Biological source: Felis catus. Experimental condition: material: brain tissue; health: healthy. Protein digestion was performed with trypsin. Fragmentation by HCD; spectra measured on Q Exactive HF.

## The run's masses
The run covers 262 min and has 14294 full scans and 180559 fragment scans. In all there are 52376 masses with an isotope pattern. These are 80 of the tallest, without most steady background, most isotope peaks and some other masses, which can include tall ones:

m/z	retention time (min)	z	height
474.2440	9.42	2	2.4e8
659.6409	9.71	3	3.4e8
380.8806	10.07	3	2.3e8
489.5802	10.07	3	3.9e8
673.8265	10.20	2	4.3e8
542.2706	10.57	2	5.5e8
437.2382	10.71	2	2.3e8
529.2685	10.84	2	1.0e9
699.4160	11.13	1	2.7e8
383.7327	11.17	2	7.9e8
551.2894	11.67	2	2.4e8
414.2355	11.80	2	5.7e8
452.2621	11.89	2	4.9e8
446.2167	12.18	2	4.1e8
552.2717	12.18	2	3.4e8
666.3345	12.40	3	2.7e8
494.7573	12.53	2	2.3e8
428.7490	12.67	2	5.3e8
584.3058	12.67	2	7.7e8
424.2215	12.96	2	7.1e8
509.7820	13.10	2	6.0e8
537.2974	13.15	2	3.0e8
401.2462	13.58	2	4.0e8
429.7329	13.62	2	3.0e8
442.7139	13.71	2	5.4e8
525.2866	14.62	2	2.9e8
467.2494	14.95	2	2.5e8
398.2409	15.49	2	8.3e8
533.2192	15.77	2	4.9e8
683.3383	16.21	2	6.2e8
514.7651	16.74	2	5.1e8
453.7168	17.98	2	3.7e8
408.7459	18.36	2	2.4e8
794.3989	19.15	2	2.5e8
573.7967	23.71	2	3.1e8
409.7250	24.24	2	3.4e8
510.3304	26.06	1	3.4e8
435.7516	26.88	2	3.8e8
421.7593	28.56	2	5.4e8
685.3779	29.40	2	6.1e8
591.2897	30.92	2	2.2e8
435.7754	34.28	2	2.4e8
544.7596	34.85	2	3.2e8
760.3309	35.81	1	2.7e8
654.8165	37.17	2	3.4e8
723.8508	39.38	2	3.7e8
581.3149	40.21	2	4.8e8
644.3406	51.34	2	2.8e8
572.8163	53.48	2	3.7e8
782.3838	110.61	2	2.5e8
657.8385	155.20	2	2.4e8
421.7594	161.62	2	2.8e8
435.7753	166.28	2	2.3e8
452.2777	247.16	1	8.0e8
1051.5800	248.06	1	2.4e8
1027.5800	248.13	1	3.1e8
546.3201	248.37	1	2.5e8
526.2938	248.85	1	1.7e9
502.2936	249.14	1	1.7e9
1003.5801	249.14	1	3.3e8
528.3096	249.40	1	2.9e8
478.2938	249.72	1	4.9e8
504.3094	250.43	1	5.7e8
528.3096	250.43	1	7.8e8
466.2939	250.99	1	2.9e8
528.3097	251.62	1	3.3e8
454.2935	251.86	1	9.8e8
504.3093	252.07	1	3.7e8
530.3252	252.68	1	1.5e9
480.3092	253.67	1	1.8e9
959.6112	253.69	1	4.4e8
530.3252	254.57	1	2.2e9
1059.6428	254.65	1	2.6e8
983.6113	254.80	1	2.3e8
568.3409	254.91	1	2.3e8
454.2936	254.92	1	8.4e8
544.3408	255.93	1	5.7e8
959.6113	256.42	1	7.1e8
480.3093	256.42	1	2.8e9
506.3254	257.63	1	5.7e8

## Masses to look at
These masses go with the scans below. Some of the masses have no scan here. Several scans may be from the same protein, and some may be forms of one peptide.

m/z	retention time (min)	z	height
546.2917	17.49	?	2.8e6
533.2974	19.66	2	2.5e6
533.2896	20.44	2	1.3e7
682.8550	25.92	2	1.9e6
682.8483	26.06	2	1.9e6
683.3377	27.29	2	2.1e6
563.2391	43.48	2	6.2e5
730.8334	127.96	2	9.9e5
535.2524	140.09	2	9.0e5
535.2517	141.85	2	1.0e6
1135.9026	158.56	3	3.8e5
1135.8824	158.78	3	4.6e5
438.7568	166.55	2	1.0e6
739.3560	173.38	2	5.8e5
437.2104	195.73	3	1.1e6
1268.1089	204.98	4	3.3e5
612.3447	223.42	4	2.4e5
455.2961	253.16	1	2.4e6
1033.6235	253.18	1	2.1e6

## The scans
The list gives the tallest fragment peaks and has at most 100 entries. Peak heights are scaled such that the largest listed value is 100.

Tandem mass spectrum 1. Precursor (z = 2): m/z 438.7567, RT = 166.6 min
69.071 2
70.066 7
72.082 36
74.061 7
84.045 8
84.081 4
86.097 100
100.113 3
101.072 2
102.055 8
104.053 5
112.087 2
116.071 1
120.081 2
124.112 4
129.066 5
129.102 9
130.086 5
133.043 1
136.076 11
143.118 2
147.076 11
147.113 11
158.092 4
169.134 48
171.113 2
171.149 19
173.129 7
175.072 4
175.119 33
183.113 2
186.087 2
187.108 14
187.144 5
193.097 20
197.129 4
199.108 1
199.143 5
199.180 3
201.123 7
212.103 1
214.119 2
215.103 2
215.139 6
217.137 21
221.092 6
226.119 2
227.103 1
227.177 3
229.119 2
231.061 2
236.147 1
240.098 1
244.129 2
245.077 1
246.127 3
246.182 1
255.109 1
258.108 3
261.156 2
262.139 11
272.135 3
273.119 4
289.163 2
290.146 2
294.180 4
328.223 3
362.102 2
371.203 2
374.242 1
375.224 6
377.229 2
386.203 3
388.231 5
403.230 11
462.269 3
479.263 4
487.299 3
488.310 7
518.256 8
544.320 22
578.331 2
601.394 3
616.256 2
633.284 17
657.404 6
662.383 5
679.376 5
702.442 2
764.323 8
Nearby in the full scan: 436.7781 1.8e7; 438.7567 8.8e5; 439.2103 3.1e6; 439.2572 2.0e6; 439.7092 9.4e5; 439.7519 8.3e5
Peaks accounted for:
- 147.113: y1 +K
- 262.139: y2 +D
- 375.224: y3 +I
- 488.310: y4 +L
- 601.394: y5 +L
- 702.442: y6 +T
- 175.072: b2 +SS
- 129.102: y1-18
- 130.086: y1-17
- 244.129: y2-18
- 236.147: y4-17^2+
- 258.108: b3-18
- 147.076: a2
- 328.223: TLL internal
- 74.061: T immonium
- 84.081: K-17 immonium
- 86.097: L/I immonium
Top candidate: SSTLLIDK
Estimated confidence: confident
Competing matches: none
Source protein: Synaptopodin (SYNPO, A0ABI7YHV3)
Further peaks fit a co-eluting peptide: GYIGVVNR, 2+, precursor 439.25. Ions: y1 175.119, b2 221.092, y2 289.163, y3 388.231, y4 487.299, y5 544.320, y6 657.404

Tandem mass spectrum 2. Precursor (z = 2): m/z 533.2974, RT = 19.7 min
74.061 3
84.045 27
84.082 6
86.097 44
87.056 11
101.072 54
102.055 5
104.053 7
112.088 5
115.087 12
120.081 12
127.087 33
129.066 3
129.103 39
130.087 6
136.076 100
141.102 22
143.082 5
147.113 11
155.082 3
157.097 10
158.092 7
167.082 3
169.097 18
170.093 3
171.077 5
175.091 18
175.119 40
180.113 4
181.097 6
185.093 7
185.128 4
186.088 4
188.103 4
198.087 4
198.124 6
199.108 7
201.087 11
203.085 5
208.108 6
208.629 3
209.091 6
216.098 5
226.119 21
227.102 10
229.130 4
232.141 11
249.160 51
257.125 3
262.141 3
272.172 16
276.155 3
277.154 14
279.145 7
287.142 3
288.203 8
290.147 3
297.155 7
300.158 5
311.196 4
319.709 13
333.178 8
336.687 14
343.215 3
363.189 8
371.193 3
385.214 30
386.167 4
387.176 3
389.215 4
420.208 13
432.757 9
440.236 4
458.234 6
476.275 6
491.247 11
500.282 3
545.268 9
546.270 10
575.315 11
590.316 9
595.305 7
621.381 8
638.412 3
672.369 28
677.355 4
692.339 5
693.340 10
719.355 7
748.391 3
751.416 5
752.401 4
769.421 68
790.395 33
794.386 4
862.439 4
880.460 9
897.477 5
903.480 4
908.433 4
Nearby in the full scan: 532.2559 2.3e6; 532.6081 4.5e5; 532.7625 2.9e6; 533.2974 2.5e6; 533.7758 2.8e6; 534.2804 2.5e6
Peaks accounted for:
- 175.119: y1 +R
- 290.147: y2 +D
- 389.215: y3 +V
- 575.315: y5 +SV
- 672.369: y6 +P
- 336.687: y6^2+
- 769.421: y7 +P
- 385.214: y7^2+
- 897.477: y8 +Q
- 169.097: b2 +AP
- 297.155: b3 +Q
- 677.355: b7
- 158.092: y1-17
- 751.416: y7-18
- 752.401: y7-17
- 880.460: y8-17
- 440.236: y8-18^2+
- 279.145: b3-18
- 141.102: a2
- 595.305: PPSVVD internal
- 84.045: Q-17 immonium
- 101.072: Q immonium
- 112.088: R-17 immonium
Top candidate: APQPPSVVDR
Estimated confidence: probable
Competing matches: none
Source protein: Synaptopodin (SYNPO, A0ABI7YHV3)

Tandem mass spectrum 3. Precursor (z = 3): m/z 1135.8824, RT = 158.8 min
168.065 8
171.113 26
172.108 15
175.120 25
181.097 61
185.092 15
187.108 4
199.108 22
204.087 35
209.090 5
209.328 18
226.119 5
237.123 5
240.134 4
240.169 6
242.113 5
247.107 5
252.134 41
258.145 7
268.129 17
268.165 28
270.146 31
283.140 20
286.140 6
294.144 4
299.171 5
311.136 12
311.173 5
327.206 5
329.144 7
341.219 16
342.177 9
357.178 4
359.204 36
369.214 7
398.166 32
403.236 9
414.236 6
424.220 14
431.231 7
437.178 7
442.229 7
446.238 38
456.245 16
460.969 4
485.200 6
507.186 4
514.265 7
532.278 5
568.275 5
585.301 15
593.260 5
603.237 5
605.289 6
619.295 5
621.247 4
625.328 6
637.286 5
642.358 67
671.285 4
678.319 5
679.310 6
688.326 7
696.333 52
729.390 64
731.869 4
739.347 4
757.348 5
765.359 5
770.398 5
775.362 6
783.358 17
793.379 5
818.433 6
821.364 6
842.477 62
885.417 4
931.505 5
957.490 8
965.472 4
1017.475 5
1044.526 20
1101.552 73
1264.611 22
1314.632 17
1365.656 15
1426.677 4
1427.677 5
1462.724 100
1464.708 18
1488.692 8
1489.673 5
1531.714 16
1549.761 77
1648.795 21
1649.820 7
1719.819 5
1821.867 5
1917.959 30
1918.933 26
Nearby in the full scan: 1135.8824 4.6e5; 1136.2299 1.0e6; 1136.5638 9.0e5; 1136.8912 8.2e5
Peaks accounted for:
- 175.120: y1 +R
- 359.204: y3 +PS
- 446.238: y4 +S
- 642.358: y6 +PV
- 729.390: y7 +S
- 842.477: y8 +I
- 957.490: y9 +D
- 1044.526: y10 +S
- 1101.552: y11 +G
- 1264.611: y12 +Y
- 1365.656: y13 +T
- 1462.724: y14 +P
- 731.869: y14^2+
- 1549.761: y15 +S
- 1648.795: y16 +V
- 1917.959: y19 +PTA
- 329.144: b4
- 442.229: b5 +L
- 605.289: b6 +Y
- 793.379: b8 +TS
- 1488.692: b15
- 342.177: y3-17
- 625.328: y6-17
- 514.265: y10-17^2+
- 1531.714: y15-18
- 311.136: b4-18
- 424.220: b5-18
- 688.326: b7-18
- 775.362: b8-18
- 414.236: a5
- 171.113: GL internal
- 181.097: PT-18 internal
- 185.092: SP internal
- 187.108: VS internal
- 199.108: PT internal
- 226.119: QP internal
- 240.134: AVS-18 internal
- 242.113: SPG internal
- 252.134: PTA-18 internal
- 258.145: AVS internal
- 268.129: TSP-18 internal
- 268.165: PGL internal
- 270.146: PTA internal
- 283.140: PGQ internal
- 286.140: TSP internal
- 299.171: GLQ internal
- 369.214: PTAV internal
- 398.166: PGQD internal
- 431.231: PGLY internal
- 456.245: PTAVS internal
- 532.278: PGLYT internal
- 568.275: PGQDGL internal
Top candidate: SSPGLYTSPGQDGLQPTAVSPTYGSDISPVSPSR
Estimated confidence: confident
Competing matches: none
Source protein: Synaptopodin (SYNPO, A0ABI7YHV3)

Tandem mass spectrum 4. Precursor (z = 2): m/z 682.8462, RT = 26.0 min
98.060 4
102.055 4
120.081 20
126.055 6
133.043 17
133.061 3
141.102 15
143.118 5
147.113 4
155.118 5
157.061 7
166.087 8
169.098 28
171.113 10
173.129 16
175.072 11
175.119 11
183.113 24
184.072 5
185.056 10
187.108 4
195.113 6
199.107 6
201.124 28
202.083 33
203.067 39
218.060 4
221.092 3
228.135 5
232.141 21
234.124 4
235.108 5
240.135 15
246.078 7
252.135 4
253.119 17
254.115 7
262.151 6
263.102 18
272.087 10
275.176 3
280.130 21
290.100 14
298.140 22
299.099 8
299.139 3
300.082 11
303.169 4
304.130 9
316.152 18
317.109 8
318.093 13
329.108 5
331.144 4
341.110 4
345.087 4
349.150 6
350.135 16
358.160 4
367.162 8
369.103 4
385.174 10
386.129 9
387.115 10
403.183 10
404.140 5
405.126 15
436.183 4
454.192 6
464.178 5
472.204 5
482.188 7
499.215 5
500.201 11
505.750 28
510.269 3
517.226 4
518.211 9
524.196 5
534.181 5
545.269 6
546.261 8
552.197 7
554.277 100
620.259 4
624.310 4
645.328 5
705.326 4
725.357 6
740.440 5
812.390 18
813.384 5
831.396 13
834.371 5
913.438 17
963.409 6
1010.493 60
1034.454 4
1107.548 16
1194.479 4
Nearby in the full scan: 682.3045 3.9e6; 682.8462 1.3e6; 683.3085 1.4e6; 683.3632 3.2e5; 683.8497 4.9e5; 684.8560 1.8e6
Peaks accounted for:
- 175.119: y1 +R
- 262.151: y2 +S
- 510.269: y4 +TF
- 624.310: y5 +N
- 725.357: y6 +T
- 812.390: y7 +S
- 913.438: y8 +T
- 1010.493: y9 +P
- 505.750: y9^2+
- 1107.548: y10 +P
- 554.277: y10^2+
- 187.108: b2 +VS
- 545.269: y10-18^2+
- 169.098: b2-18
- 240.135: b3-18
- 120.081: F immonium
Top candidate: VSAPPTSTNTFSR
Estimated confidence: confident
Competing matches: none
Source protein: Synaptopodin (SYNPO, A0ABI7YHV3)

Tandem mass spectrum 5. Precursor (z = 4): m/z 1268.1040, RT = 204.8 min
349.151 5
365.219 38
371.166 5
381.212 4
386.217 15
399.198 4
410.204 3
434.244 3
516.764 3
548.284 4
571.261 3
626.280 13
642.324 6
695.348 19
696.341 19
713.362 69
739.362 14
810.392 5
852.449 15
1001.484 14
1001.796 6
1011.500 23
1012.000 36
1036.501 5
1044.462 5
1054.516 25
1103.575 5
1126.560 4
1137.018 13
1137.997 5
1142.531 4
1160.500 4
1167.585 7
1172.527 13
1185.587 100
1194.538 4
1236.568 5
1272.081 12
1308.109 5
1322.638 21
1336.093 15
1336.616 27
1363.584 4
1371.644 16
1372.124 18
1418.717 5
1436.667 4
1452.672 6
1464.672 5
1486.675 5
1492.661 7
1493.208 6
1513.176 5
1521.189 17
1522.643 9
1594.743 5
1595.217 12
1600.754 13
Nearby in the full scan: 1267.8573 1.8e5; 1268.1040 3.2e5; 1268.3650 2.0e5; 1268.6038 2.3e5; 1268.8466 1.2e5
Peaks accounted for: no assignments
Top candidate: no confident match

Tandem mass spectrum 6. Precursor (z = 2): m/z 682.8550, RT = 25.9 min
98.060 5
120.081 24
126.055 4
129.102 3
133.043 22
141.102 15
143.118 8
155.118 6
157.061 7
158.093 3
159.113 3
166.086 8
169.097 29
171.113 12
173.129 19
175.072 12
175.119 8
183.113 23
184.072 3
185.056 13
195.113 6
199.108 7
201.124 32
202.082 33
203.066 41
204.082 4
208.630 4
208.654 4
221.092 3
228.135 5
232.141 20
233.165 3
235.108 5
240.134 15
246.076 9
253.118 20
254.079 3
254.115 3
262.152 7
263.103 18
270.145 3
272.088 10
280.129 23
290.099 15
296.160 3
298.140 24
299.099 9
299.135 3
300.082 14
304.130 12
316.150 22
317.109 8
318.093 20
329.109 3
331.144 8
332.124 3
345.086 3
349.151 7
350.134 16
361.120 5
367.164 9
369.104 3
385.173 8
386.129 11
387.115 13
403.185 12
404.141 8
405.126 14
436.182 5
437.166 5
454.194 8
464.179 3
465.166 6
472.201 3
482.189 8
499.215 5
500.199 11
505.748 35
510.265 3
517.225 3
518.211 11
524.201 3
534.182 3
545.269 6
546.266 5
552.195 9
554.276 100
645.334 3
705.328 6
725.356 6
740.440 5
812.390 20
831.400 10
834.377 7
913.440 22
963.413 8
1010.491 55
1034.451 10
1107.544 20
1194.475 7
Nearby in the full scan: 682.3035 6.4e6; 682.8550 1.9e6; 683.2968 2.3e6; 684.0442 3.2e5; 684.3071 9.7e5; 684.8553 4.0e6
The same precursor as scan 4 and at about the same time. The peaks in common include that scan's y4, y6, y7, y8, y9, y9^2+, y10 and y10^2+.
Peaks accounted for:
- 175.119: y1 +R
- 262.152: y2 +S
- 510.265: y4 +TF
- 725.356: y6 +TN
- 812.390: y7 +S
- 913.440: y8 +T
- 1010.491: y9 +P
- 505.748: y9^2+
- 1107.544: y10 +P
- 554.276: y10^2+
- 158.093: y1-17
- 545.269: y10-18^2+
- 169.097: b2-18
- 240.134: b3-18
- 159.113: a2
- 296.160: PPT internal
- 120.081: F immonium
Top candidate: VSAPPTSTNTFSR
Estimated confidence: probable
Competing matches: none
Source protein: Synaptopodin (SYNPO, A0ABI7YHV3)

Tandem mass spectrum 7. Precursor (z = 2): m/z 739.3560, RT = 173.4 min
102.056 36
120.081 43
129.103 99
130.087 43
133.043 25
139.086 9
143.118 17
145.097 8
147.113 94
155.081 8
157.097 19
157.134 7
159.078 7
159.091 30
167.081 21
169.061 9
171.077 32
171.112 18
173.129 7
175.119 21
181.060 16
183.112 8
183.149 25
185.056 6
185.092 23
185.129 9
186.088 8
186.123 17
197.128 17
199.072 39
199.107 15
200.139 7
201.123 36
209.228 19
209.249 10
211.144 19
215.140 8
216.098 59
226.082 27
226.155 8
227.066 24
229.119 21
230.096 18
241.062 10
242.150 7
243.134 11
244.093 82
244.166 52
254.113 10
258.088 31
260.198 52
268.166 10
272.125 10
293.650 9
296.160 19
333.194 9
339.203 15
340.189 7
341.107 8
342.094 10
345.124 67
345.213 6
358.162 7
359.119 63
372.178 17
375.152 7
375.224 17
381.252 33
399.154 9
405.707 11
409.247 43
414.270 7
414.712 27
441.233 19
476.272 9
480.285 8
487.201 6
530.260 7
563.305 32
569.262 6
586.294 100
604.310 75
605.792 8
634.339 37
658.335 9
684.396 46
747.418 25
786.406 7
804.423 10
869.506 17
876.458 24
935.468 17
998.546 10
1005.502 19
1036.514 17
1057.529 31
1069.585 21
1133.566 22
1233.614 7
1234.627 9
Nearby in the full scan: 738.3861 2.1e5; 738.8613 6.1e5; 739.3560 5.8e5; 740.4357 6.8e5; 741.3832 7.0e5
Peaks accounted for:
- 147.113: y1 +K
- 333.194: y2 +W
- 604.310: y5 +PSS
- 804.423: y7 +SL
- 935.468: y8 +M
- 1036.514: y9 +T
- 1133.566: y10 +P
- 258.088: b2 +C[Carbamidomethyl]P
- 345.124: b3 +S
- 129.103: y1-18
- 130.087: y1-17
- 586.294: y5-18
- 133.043: a1
- 230.096: a2
- 254.113: PSS-18 internal
- 272.125: PSS internal
- 159.091: W immonium
Top candidate: C[Carbamidomethyl]PSPTMSLPSSWK
Estimated confidence: probable
Competing matches: none
Source protein: Synaptopodin (SYNPO, A0ABI7YHV3)
Further peaks fit a co-eluting peptide: NEDLEEIASTDLK, 2+, precursor 738.86. Ions: b2 244.093, y2 260.198, b3 359.119, y3 375.224, y4 476.272, y5 563.305, y6 634.339, y11 1233.614

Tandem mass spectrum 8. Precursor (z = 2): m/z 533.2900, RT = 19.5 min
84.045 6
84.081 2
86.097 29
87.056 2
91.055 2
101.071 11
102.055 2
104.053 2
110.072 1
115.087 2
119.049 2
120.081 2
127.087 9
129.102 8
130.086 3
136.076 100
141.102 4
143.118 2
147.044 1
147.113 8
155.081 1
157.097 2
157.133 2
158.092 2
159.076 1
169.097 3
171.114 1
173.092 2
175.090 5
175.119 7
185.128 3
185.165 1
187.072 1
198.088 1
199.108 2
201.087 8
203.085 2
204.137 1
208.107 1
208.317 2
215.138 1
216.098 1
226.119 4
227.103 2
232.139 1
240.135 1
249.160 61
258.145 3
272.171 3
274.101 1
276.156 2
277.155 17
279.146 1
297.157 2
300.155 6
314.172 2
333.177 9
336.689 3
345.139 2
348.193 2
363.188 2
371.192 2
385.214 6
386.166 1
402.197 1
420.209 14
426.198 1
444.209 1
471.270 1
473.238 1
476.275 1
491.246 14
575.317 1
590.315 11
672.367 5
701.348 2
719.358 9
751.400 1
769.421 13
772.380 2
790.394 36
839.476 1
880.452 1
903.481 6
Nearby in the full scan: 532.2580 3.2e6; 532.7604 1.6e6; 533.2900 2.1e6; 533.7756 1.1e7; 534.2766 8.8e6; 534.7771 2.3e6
Same precursor as scan 2 and at about the same time. The peaks in common include scan 2's b2, b3, y1, y5, y6, y6^2+, y7 and y7^2+.
Peaks accounted for:
- 175.119: y1 +R
- 575.317: y5
- 672.367: y6 +P
- 336.689: y6^2+
- 769.421: y7 +P
- 385.214: y7^2+
- 169.097: b2 +AP
- 297.157: b3 +Q
- 158.092: y1-17
- 880.452: y8-17
- 279.146: b3-18
- 141.102: a2
- 84.045: Q-17 immonium
- 101.071: Q immonium
Top candidate: APQPPSVVDR
Estimated confidence: probable
Competing matches: none
Source protein: Synaptopodin (SYNPO, A0ABI7YHV3)

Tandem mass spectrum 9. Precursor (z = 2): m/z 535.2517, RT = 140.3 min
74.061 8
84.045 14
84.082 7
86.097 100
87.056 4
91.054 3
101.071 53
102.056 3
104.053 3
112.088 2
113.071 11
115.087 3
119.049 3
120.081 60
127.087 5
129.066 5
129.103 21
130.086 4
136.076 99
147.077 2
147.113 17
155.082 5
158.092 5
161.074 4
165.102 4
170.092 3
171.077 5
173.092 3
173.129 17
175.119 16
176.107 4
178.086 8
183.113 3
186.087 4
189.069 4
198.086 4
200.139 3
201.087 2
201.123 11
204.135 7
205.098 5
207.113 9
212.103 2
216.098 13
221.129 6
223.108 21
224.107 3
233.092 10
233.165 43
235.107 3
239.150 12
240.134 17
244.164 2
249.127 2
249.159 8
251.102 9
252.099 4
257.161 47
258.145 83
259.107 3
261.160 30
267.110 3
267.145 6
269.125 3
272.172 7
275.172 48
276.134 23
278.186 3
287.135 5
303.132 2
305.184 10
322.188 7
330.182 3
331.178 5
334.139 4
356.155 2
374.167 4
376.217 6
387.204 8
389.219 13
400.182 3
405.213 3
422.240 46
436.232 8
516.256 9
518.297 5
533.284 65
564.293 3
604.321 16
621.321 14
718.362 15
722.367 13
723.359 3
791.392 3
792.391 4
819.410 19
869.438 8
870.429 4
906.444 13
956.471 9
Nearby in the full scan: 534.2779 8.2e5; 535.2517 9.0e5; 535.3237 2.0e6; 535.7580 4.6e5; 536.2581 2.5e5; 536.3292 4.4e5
Peaks accounted for:
- 175.119: y1 +R
- 322.188: y2 +F
- 436.232: y4 +GG
- 533.284: y5 +P
- 267.145: y5^2+
- 604.321: y6 +A
- 718.362: y7 +N
- 819.410: y8 +T
- 906.444: y9 +S
- 251.102: b2 +YS
- 158.092: y1-17
- 516.256: y5-17
- 233.092: b2-18
- 334.139: b3-18
- 223.108: a2
- 212.103: PGG internal
- 269.125: TNA-18 internal
- 287.135: TNA internal
- 303.132: STN internal
- 374.167: STNA internal
- 74.061: T immonium
- 87.056: N immonium
- 112.088: R-17 immonium
- 120.081: F immonium
- 136.076: Y immonium
Top candidate: YSTNAPGGFR
Estimated confidence: confident
Competing matches: none
Source protein: Synaptopodin (SYNPO, A0ABI7YHV3)
Further peaks fit a co-eluting peptide: ISFTGSTATGK, 2+, precursor 535.28. Ions: y1 147.113, b2 201.123, y2 204.135, y3 305.184, y4 376.217, y7 621.321, y8 722.367, y9 869.438, y10 956.471

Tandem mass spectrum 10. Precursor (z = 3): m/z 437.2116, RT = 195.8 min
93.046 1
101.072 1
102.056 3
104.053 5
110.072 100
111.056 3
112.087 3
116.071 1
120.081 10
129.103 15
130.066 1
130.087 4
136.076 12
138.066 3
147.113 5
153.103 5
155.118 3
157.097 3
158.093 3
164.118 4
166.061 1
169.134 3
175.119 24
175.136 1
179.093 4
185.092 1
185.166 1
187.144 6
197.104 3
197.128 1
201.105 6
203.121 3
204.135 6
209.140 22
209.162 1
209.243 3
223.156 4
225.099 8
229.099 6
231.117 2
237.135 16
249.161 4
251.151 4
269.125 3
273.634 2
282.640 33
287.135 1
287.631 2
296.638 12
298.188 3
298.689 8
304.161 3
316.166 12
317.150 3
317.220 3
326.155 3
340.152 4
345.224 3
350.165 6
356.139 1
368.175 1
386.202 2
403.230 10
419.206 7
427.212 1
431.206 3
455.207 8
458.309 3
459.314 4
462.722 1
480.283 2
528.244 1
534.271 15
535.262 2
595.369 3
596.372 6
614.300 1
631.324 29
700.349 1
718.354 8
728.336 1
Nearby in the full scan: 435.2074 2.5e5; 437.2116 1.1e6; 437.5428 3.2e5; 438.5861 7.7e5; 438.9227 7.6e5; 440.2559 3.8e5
Peaks accounted for:
- 175.119: y1 +R
- 304.161: y2 +E
- 403.230: y3 +V
- 534.271: y4 +M
- 631.324: y5 +P
- 316.166: y5^2+
- 718.354: y6 +S
- 237.135: b2 +HV
- 368.175: b3 +M
- 455.207: b4 +S
- 296.638: b5^2+ +H
- 340.152: b6^2+ +S
- 158.093: y1-17
- 287.135: y2-17
- 386.202: y3-17
- 614.300: y5-17
- 700.349: y6-18
- 419.206: y7-18^2+
- 462.722: y8-18^2+
- 528.244: y9-18^2+
- 350.165: b3-18
- 287.631: b5-18^2+
- 209.140: a2
- 427.212: a4
- 431.206: prec-18^3+
- 157.097: SP-28 internal
- 185.092: SP internal
- 197.104: SH-28 internal
- 201.105: PM-28 internal
- 203.121: VM-28 internal
- 225.099: SH internal
- 229.099: PM internal
- 231.117: VM internal
- 356.139: MSH internal
- 102.056: E immonium
- 104.053: M immonium
- 110.072: H immonium
- 112.087: R-17 immonium
Top candidate: HVMSHSPMVER
Estimated confidence: confident
Competing matches: none
Source protein: Synaptopodin (SYNPO, A0ABI7YHV3)

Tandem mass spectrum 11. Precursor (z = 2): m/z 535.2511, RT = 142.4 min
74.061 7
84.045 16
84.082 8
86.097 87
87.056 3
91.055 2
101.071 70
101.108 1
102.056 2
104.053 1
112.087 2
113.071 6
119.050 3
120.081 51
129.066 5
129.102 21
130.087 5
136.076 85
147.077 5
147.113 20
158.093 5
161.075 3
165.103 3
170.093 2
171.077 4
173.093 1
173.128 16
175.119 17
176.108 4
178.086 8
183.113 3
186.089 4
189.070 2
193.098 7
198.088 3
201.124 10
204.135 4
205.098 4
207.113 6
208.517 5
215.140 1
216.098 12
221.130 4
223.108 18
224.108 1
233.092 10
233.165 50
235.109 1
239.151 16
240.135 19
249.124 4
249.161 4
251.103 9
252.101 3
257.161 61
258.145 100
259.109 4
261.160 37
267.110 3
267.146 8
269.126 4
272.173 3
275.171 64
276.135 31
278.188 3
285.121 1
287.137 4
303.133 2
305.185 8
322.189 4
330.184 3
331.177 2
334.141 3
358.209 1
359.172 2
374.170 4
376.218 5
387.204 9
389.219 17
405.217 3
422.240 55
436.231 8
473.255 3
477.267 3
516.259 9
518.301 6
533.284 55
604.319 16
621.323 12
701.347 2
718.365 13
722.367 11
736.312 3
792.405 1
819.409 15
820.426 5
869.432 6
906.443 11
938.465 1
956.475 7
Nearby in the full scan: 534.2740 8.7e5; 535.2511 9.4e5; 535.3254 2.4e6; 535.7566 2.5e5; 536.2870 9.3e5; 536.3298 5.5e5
Same precursor as scan 9, but 2 min later. Recurring here: that scan's y2, y4, y5, y5^2+, y6, y7, y8 and y9.
Peaks accounted for:
- 175.119: y1 +R
- 322.189: y2 +F
- 436.231: y4 +GG
- 533.284: y5 +P
- 267.146: y5^2+
- 604.319: y6 +A
- 718.365: y7 +N
- 819.409: y8 +T
- 906.443: y9 +S
- 251.103: b2 +YS
- 158.093: y1-17
- 516.259: y5-17
- 233.092: b2-18
- 334.141: b3-18
- 223.108: a2
- 269.126: TNA-18 internal
- 285.121: STN-18 internal
- 287.137: TNA internal
- 303.133: STN internal
- 359.172: PGGF internal
- 374.170: STNA internal
- 74.061: T immonium
- 87.056: N immonium
- 112.087: R-17 immonium
- 120.081: F immonium
- 136.076: Y immonium
Top candidate: YSTNAPGGFR
Estimated confidence: probable
Competing matches: none
Source protein: Synaptopodin (SYNPO, A0ABI7YHV3)
Further peaks fit a co-eluting peptide: ISFTGSTATGK, 2+, precursor 535.28. Ions: y1 147.113, b2 201.124, y2 204.135, y4 376.218, y5 477.267, y7 621.323, y8 722.367, y9 869.432, y10 956.475

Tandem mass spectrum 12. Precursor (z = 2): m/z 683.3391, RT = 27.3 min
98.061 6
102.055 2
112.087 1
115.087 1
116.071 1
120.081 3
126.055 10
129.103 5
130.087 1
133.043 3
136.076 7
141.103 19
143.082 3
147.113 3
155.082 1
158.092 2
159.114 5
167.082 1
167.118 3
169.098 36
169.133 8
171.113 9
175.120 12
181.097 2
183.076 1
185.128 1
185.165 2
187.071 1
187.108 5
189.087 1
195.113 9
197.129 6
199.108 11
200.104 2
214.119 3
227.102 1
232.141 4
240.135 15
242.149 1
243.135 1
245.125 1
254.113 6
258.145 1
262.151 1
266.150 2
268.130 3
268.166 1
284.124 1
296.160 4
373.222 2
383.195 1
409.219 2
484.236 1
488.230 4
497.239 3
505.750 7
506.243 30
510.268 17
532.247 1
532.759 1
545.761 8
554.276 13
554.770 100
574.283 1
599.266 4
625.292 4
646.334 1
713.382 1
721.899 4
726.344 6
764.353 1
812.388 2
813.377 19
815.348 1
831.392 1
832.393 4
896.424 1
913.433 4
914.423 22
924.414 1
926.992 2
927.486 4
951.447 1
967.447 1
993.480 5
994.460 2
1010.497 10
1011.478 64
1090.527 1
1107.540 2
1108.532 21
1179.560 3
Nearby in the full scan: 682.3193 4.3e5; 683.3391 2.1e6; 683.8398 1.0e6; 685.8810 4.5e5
Relative to scan 6, this peptide measures about 0.97 Da heavier. Shared peaks include that scan's y1, y2 and y4. Moved by the same mass, divided by the ion's charge: that scan's y7 to 813.377, y8 to 914.423, y9 to 1011.478, y9^2+ to 506.243, y10 to 1108.532.
Peaks accounted for:
- 175.120: y1 +R
- 262.151: y2 +S
- 409.219: y3 +F
- 510.268: y4 +T
- 625.292: y5 +N[Deamidated]
- 726.344: y6 +T
- 813.377: y7 +S
- 914.423: y8 +T
- 1011.478: y9 +P
- 506.243: y9^2+
- 1108.532: y10 +P
- 554.770: y10^2+
- 1179.560: y11 +A
- 187.108: b2 +VS
- 258.145: b3 +A
- 158.092: y1-17
- 245.125: y2-17
- 497.239: y9-18^2+
- 1090.527: y10-18
- 545.761: y10-18^2+
- 169.098: b2-18
- 240.135: b3-18
- 159.114: a2
- 167.118: PP-28 internal
- 171.113: PT-28 internal
- 181.097: PT-18 internal
- 189.087: TS internal
- 195.113: PP internal
- 199.108: PT internal
- 266.150: APP internal
- 296.160: PPT internal
- 383.195: PPTS internal
- 599.266: PPTSTN[Deamidated] internal
- 112.087: R-17 immonium
- 120.081: F immonium
Top candidate: VSAPPTSTN[Deamidated]TFSR
Estimated confidence: confident
Competing matches: none
Source protein: Synaptopodin (SYNPO, A0ABI7YHV3)

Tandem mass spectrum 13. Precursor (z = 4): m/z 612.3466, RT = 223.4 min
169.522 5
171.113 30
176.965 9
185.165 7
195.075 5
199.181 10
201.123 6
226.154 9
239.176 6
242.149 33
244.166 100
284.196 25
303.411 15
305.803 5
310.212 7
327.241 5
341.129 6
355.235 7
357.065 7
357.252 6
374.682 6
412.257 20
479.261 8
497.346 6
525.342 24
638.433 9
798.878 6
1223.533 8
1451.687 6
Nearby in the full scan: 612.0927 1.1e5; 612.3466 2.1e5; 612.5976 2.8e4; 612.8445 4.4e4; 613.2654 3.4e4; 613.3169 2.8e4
Peaks accounted for:
- 244.166: y2 +PK
- 357.252: y3 +I
- 171.113: b2 +LG
- 242.149: b3 +A
- 355.235: b4 +L
- 525.342: b6 +IG
- 638.433: b7 +L
- 226.154: y2-18
- 327.241: a4
- 497.346: a6
- 284.196: LIG internal
- 479.261: HVEI internal
Top candidate: LGALIGLLVEEGEDWKHVEIPK via the M+1 peak
Estimated confidence: probable
Competing matches: none
Source protein: Dihydrolipoamide acetyltransferase component of pyruvate dehydrogenase complex (PDHX, A0ABI7YLK9)

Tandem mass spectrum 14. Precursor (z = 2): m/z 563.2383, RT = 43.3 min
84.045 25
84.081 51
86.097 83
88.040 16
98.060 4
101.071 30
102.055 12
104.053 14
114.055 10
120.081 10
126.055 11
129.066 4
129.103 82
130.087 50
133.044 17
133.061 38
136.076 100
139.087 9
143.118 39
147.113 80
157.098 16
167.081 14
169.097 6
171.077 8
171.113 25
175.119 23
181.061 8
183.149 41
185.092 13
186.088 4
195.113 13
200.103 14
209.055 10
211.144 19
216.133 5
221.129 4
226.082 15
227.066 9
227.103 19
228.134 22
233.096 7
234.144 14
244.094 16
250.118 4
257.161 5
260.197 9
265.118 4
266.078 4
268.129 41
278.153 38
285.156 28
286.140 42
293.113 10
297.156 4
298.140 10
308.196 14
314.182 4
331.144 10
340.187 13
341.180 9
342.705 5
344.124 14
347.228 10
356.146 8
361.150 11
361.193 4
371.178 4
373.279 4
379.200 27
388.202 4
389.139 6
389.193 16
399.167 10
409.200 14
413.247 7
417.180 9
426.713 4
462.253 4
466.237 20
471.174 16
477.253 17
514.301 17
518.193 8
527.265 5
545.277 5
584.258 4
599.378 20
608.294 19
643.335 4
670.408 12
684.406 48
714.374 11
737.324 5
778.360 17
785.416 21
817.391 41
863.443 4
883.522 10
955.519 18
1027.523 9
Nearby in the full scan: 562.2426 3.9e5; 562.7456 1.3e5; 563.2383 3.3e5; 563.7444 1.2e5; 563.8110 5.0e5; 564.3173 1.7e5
Peaks accounted for:
- 147.113: y1 +K
- 278.153: y2 +M
- 477.253: y4 +AQ
- 608.294: y5 +M
- 737.324: y6 +E
- 226.082: b2 +[Gln->pyro-Glu]-QN
- 389.139: b3 +Y
- 518.193: b4 +E
- 129.103: y1-18
- 130.087: y1-17
- 388.202: y3-18
- 389.193: y3-17
- 209.055: b2-17
- 84.045: a1
- 361.150: a3
- 331.144: MAQ internal
- 84.081: K-17 immonium
- 101.071: Q immonium
- 102.055: E immonium
- 104.053: M immonium
- 136.076: Y immonium
Top candidate: [Gln->pyro-Glu]-QNYEMAQMK
Estimated confidence: confident
Competing matches: none
Source protein: SAM domain-containing protein (PPFIA2, A0ABI7XKA7)

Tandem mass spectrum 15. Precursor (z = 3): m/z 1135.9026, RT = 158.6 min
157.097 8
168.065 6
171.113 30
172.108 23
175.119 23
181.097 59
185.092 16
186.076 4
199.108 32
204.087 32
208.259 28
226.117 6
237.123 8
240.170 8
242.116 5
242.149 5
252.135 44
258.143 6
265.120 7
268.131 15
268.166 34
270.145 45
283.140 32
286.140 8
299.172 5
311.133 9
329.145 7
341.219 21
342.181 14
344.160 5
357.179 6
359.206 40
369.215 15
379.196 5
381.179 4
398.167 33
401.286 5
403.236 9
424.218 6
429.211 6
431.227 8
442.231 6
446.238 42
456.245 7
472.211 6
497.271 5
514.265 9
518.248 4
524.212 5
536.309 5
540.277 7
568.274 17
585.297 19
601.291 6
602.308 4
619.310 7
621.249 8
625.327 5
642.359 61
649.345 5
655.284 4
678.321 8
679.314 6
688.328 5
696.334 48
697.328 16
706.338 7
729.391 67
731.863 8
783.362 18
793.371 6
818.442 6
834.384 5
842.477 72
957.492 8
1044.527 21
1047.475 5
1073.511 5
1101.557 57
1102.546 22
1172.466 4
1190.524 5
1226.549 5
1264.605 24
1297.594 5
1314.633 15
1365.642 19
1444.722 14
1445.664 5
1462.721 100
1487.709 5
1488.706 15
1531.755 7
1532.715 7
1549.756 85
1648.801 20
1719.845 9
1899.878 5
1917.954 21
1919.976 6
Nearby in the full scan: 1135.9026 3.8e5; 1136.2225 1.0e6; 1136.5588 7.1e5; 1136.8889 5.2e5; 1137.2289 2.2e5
Same precursor as scan 3 and at about the same time. The peaks in common include that scan's y11, y12, y13, y14, y14^2+, y15, y16 and y19.
Peaks accounted for:
- 175.119: y1 +R
- 359.206: y3 +PS
- 446.238: y4 +S
- 642.359: y6 +PV
- 729.391: y7 +S
- 842.477: y8 +I
- 957.492: y9 +D
- 1044.527: y10 +S
- 1101.557: y11 +G
- 1264.605: y12 +Y
- 1365.642: y13 +T
- 1462.721: y14 +P
- 731.863: y14^2+
- 1549.756: y15 +S
- 1648.801: y16 +V
- 1719.845: y17 +A
- 1917.954: y19 +PT
- 329.145: b4
- 442.231: b5 +L
- 706.338: b7 +YT
- 793.371: b8 +S
- 1190.524: b12
- 1488.706: b15 +GLQ
- 342.181: y3-17
- 429.211: y4-17
- 625.327: y6-17
- 514.265: y10-17^2+
- 1444.722: y14-18
- 1445.664: y14-17
- 1531.755: y15-18
- 1532.715: y15-17
- 311.133: b4-18
- 424.218: b5-18
- 688.328: b7-18
- 157.097: SP-28 internal
- 171.113: GL internal
- 181.097: PT-18 internal
- 185.092: SP internal
- 199.108: PT internal
- 226.117: QP internal
- 237.123: YT-28 internal
- 242.149: LQ internal
- 252.135: PTA-18 internal
- 258.143: AVS internal
- 265.120: YT internal
- 268.131: TSP-18 internal
- 268.166: PGL internal
- 270.145: PTA internal
- 283.140: PGQ internal
- 286.140: TSP internal
- 299.172: GLQ internal
- 369.215: PTAV internal
- 398.167: PGQD internal
- 431.227: PGLY internal
- 456.245: PTAVS internal
- 568.274: PGQDGL internal
- 619.310: PGLYTS internal
- 621.249: PTYGSD internal
Top candidate: SSPGLYTSPGQDGLQPTAVSPTYGSDISPVSPSR
Estimated confidence: confident
Competing matches: none
Source protein: Synaptopodin (SYNPO, A0ABI7YHV3)

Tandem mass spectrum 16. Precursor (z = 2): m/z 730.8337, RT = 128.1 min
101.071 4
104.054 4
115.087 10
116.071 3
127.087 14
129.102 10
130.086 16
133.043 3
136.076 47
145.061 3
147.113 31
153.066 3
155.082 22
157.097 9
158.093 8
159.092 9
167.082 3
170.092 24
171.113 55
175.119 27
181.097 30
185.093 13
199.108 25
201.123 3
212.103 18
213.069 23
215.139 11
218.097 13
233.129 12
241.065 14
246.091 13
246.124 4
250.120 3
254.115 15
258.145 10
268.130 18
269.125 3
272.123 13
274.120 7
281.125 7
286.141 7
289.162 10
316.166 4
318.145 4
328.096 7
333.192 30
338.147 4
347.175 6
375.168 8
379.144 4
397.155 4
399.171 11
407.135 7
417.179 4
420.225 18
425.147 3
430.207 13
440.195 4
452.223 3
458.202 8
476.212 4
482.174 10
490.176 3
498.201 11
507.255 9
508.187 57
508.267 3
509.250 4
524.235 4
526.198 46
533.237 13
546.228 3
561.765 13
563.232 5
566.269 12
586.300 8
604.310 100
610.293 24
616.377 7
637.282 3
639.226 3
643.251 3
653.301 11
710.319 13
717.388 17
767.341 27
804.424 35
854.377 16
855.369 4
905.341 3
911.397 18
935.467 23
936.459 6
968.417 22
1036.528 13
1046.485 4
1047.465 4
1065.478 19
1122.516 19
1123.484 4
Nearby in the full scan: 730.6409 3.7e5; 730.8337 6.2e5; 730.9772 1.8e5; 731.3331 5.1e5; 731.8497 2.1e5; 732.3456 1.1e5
Relative to scan 7, the neutral mass is about 17.04 Da lighter. Recurring here: scan 7's y1, y2, y5, y7 and y8.
Peaks accounted for:
- 147.113: y1 +K
- 333.192: y2 +W
- 420.225: y3 +S
- 507.255: y4 +S
- 604.310: y5 +P
- 717.388: y6 +L
- 804.424: y7 +S
- 935.467: y8 +M
- 241.065: b2 +C[Pyro-carbamidomethyl]P
- 328.096: b3 +S
- 425.147: b4 +P
- 526.198: b5 +T
- 129.102: y1-18
- 130.086: y1-17
- 316.166: y2-17
- 586.300: y5-18
- 407.135: b4-18
- 508.187: b5-18
- 639.226: b6-18
- 213.069: a2
- 397.155: a4
- 498.201: a5
- 254.115: PSS-18 internal
- 268.130: SPT-18 internal
- 272.123: PSS internal
- 286.141: SPT internal
- 417.179: SPTM internal
- 458.202: PSSW internal
- 104.054: M immonium
- 159.092: W immonium
Top candidate: C[Pyro-carbamidomethyl]PSPTMSLPSSWK
Estimated confidence: likely
Competing matches: none
Source protein: Synaptopodin (SYNPO, A0ABI7YHV3), if the peptide is right

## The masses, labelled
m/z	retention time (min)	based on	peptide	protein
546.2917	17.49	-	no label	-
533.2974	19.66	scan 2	APQPPSVVDR	SYNPO
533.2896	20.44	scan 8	APQPPSVVDR	SYNPO
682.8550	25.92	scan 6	VSAPPTSTNTFSR	SYNPO
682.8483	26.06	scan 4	VSAPPTSTNTFSR	SYNPO
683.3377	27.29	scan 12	VSAPPTSTN[Deamidated]TFSR	SYNPO
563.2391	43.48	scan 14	[Gln->pyro-Glu]-QNYEMAQMK	PPFIA2
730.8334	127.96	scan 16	C[Pyro-carbamidomethyl]PSPTMSLPSSWK (uncertain)	SYNPO, if the peptide is right
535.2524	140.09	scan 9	YSTNAPGGFR	SYNPO
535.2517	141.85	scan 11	YSTNAPGGFR	SYNPO
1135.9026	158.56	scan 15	SSPGLYTSPGQDGLQPTAVSPTYGSDISPVSPSR	SYNPO
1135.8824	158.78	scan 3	SSPGLYTSPGQDGLQPTAVSPTYGSDISPVSPSR	SYNPO
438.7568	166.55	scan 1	SSTLLIDK	SYNPO
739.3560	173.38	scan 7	C[Carbamidomethyl]PSPTMSLPSSWK	SYNPO
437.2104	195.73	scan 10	HVMSHSPMVER	SYNPO
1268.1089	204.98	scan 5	no label	-
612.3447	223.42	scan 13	LGALIGLLVEEGEDWKHVEIPK via the M+1 peak	PDHX
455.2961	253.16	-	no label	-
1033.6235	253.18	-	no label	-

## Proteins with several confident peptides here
- Scans 1, 2, 3, 4, 6, 7, 8, 9, 10, 11, 12 and 15: 7 peptides of Synaptopodin (SYNPO, A0ABI7YHV3). These scans cover residues 400-420, 519-528, 535-545, 755-777 and 866-899 of its 1157 residues. Scan 16 may belong here too.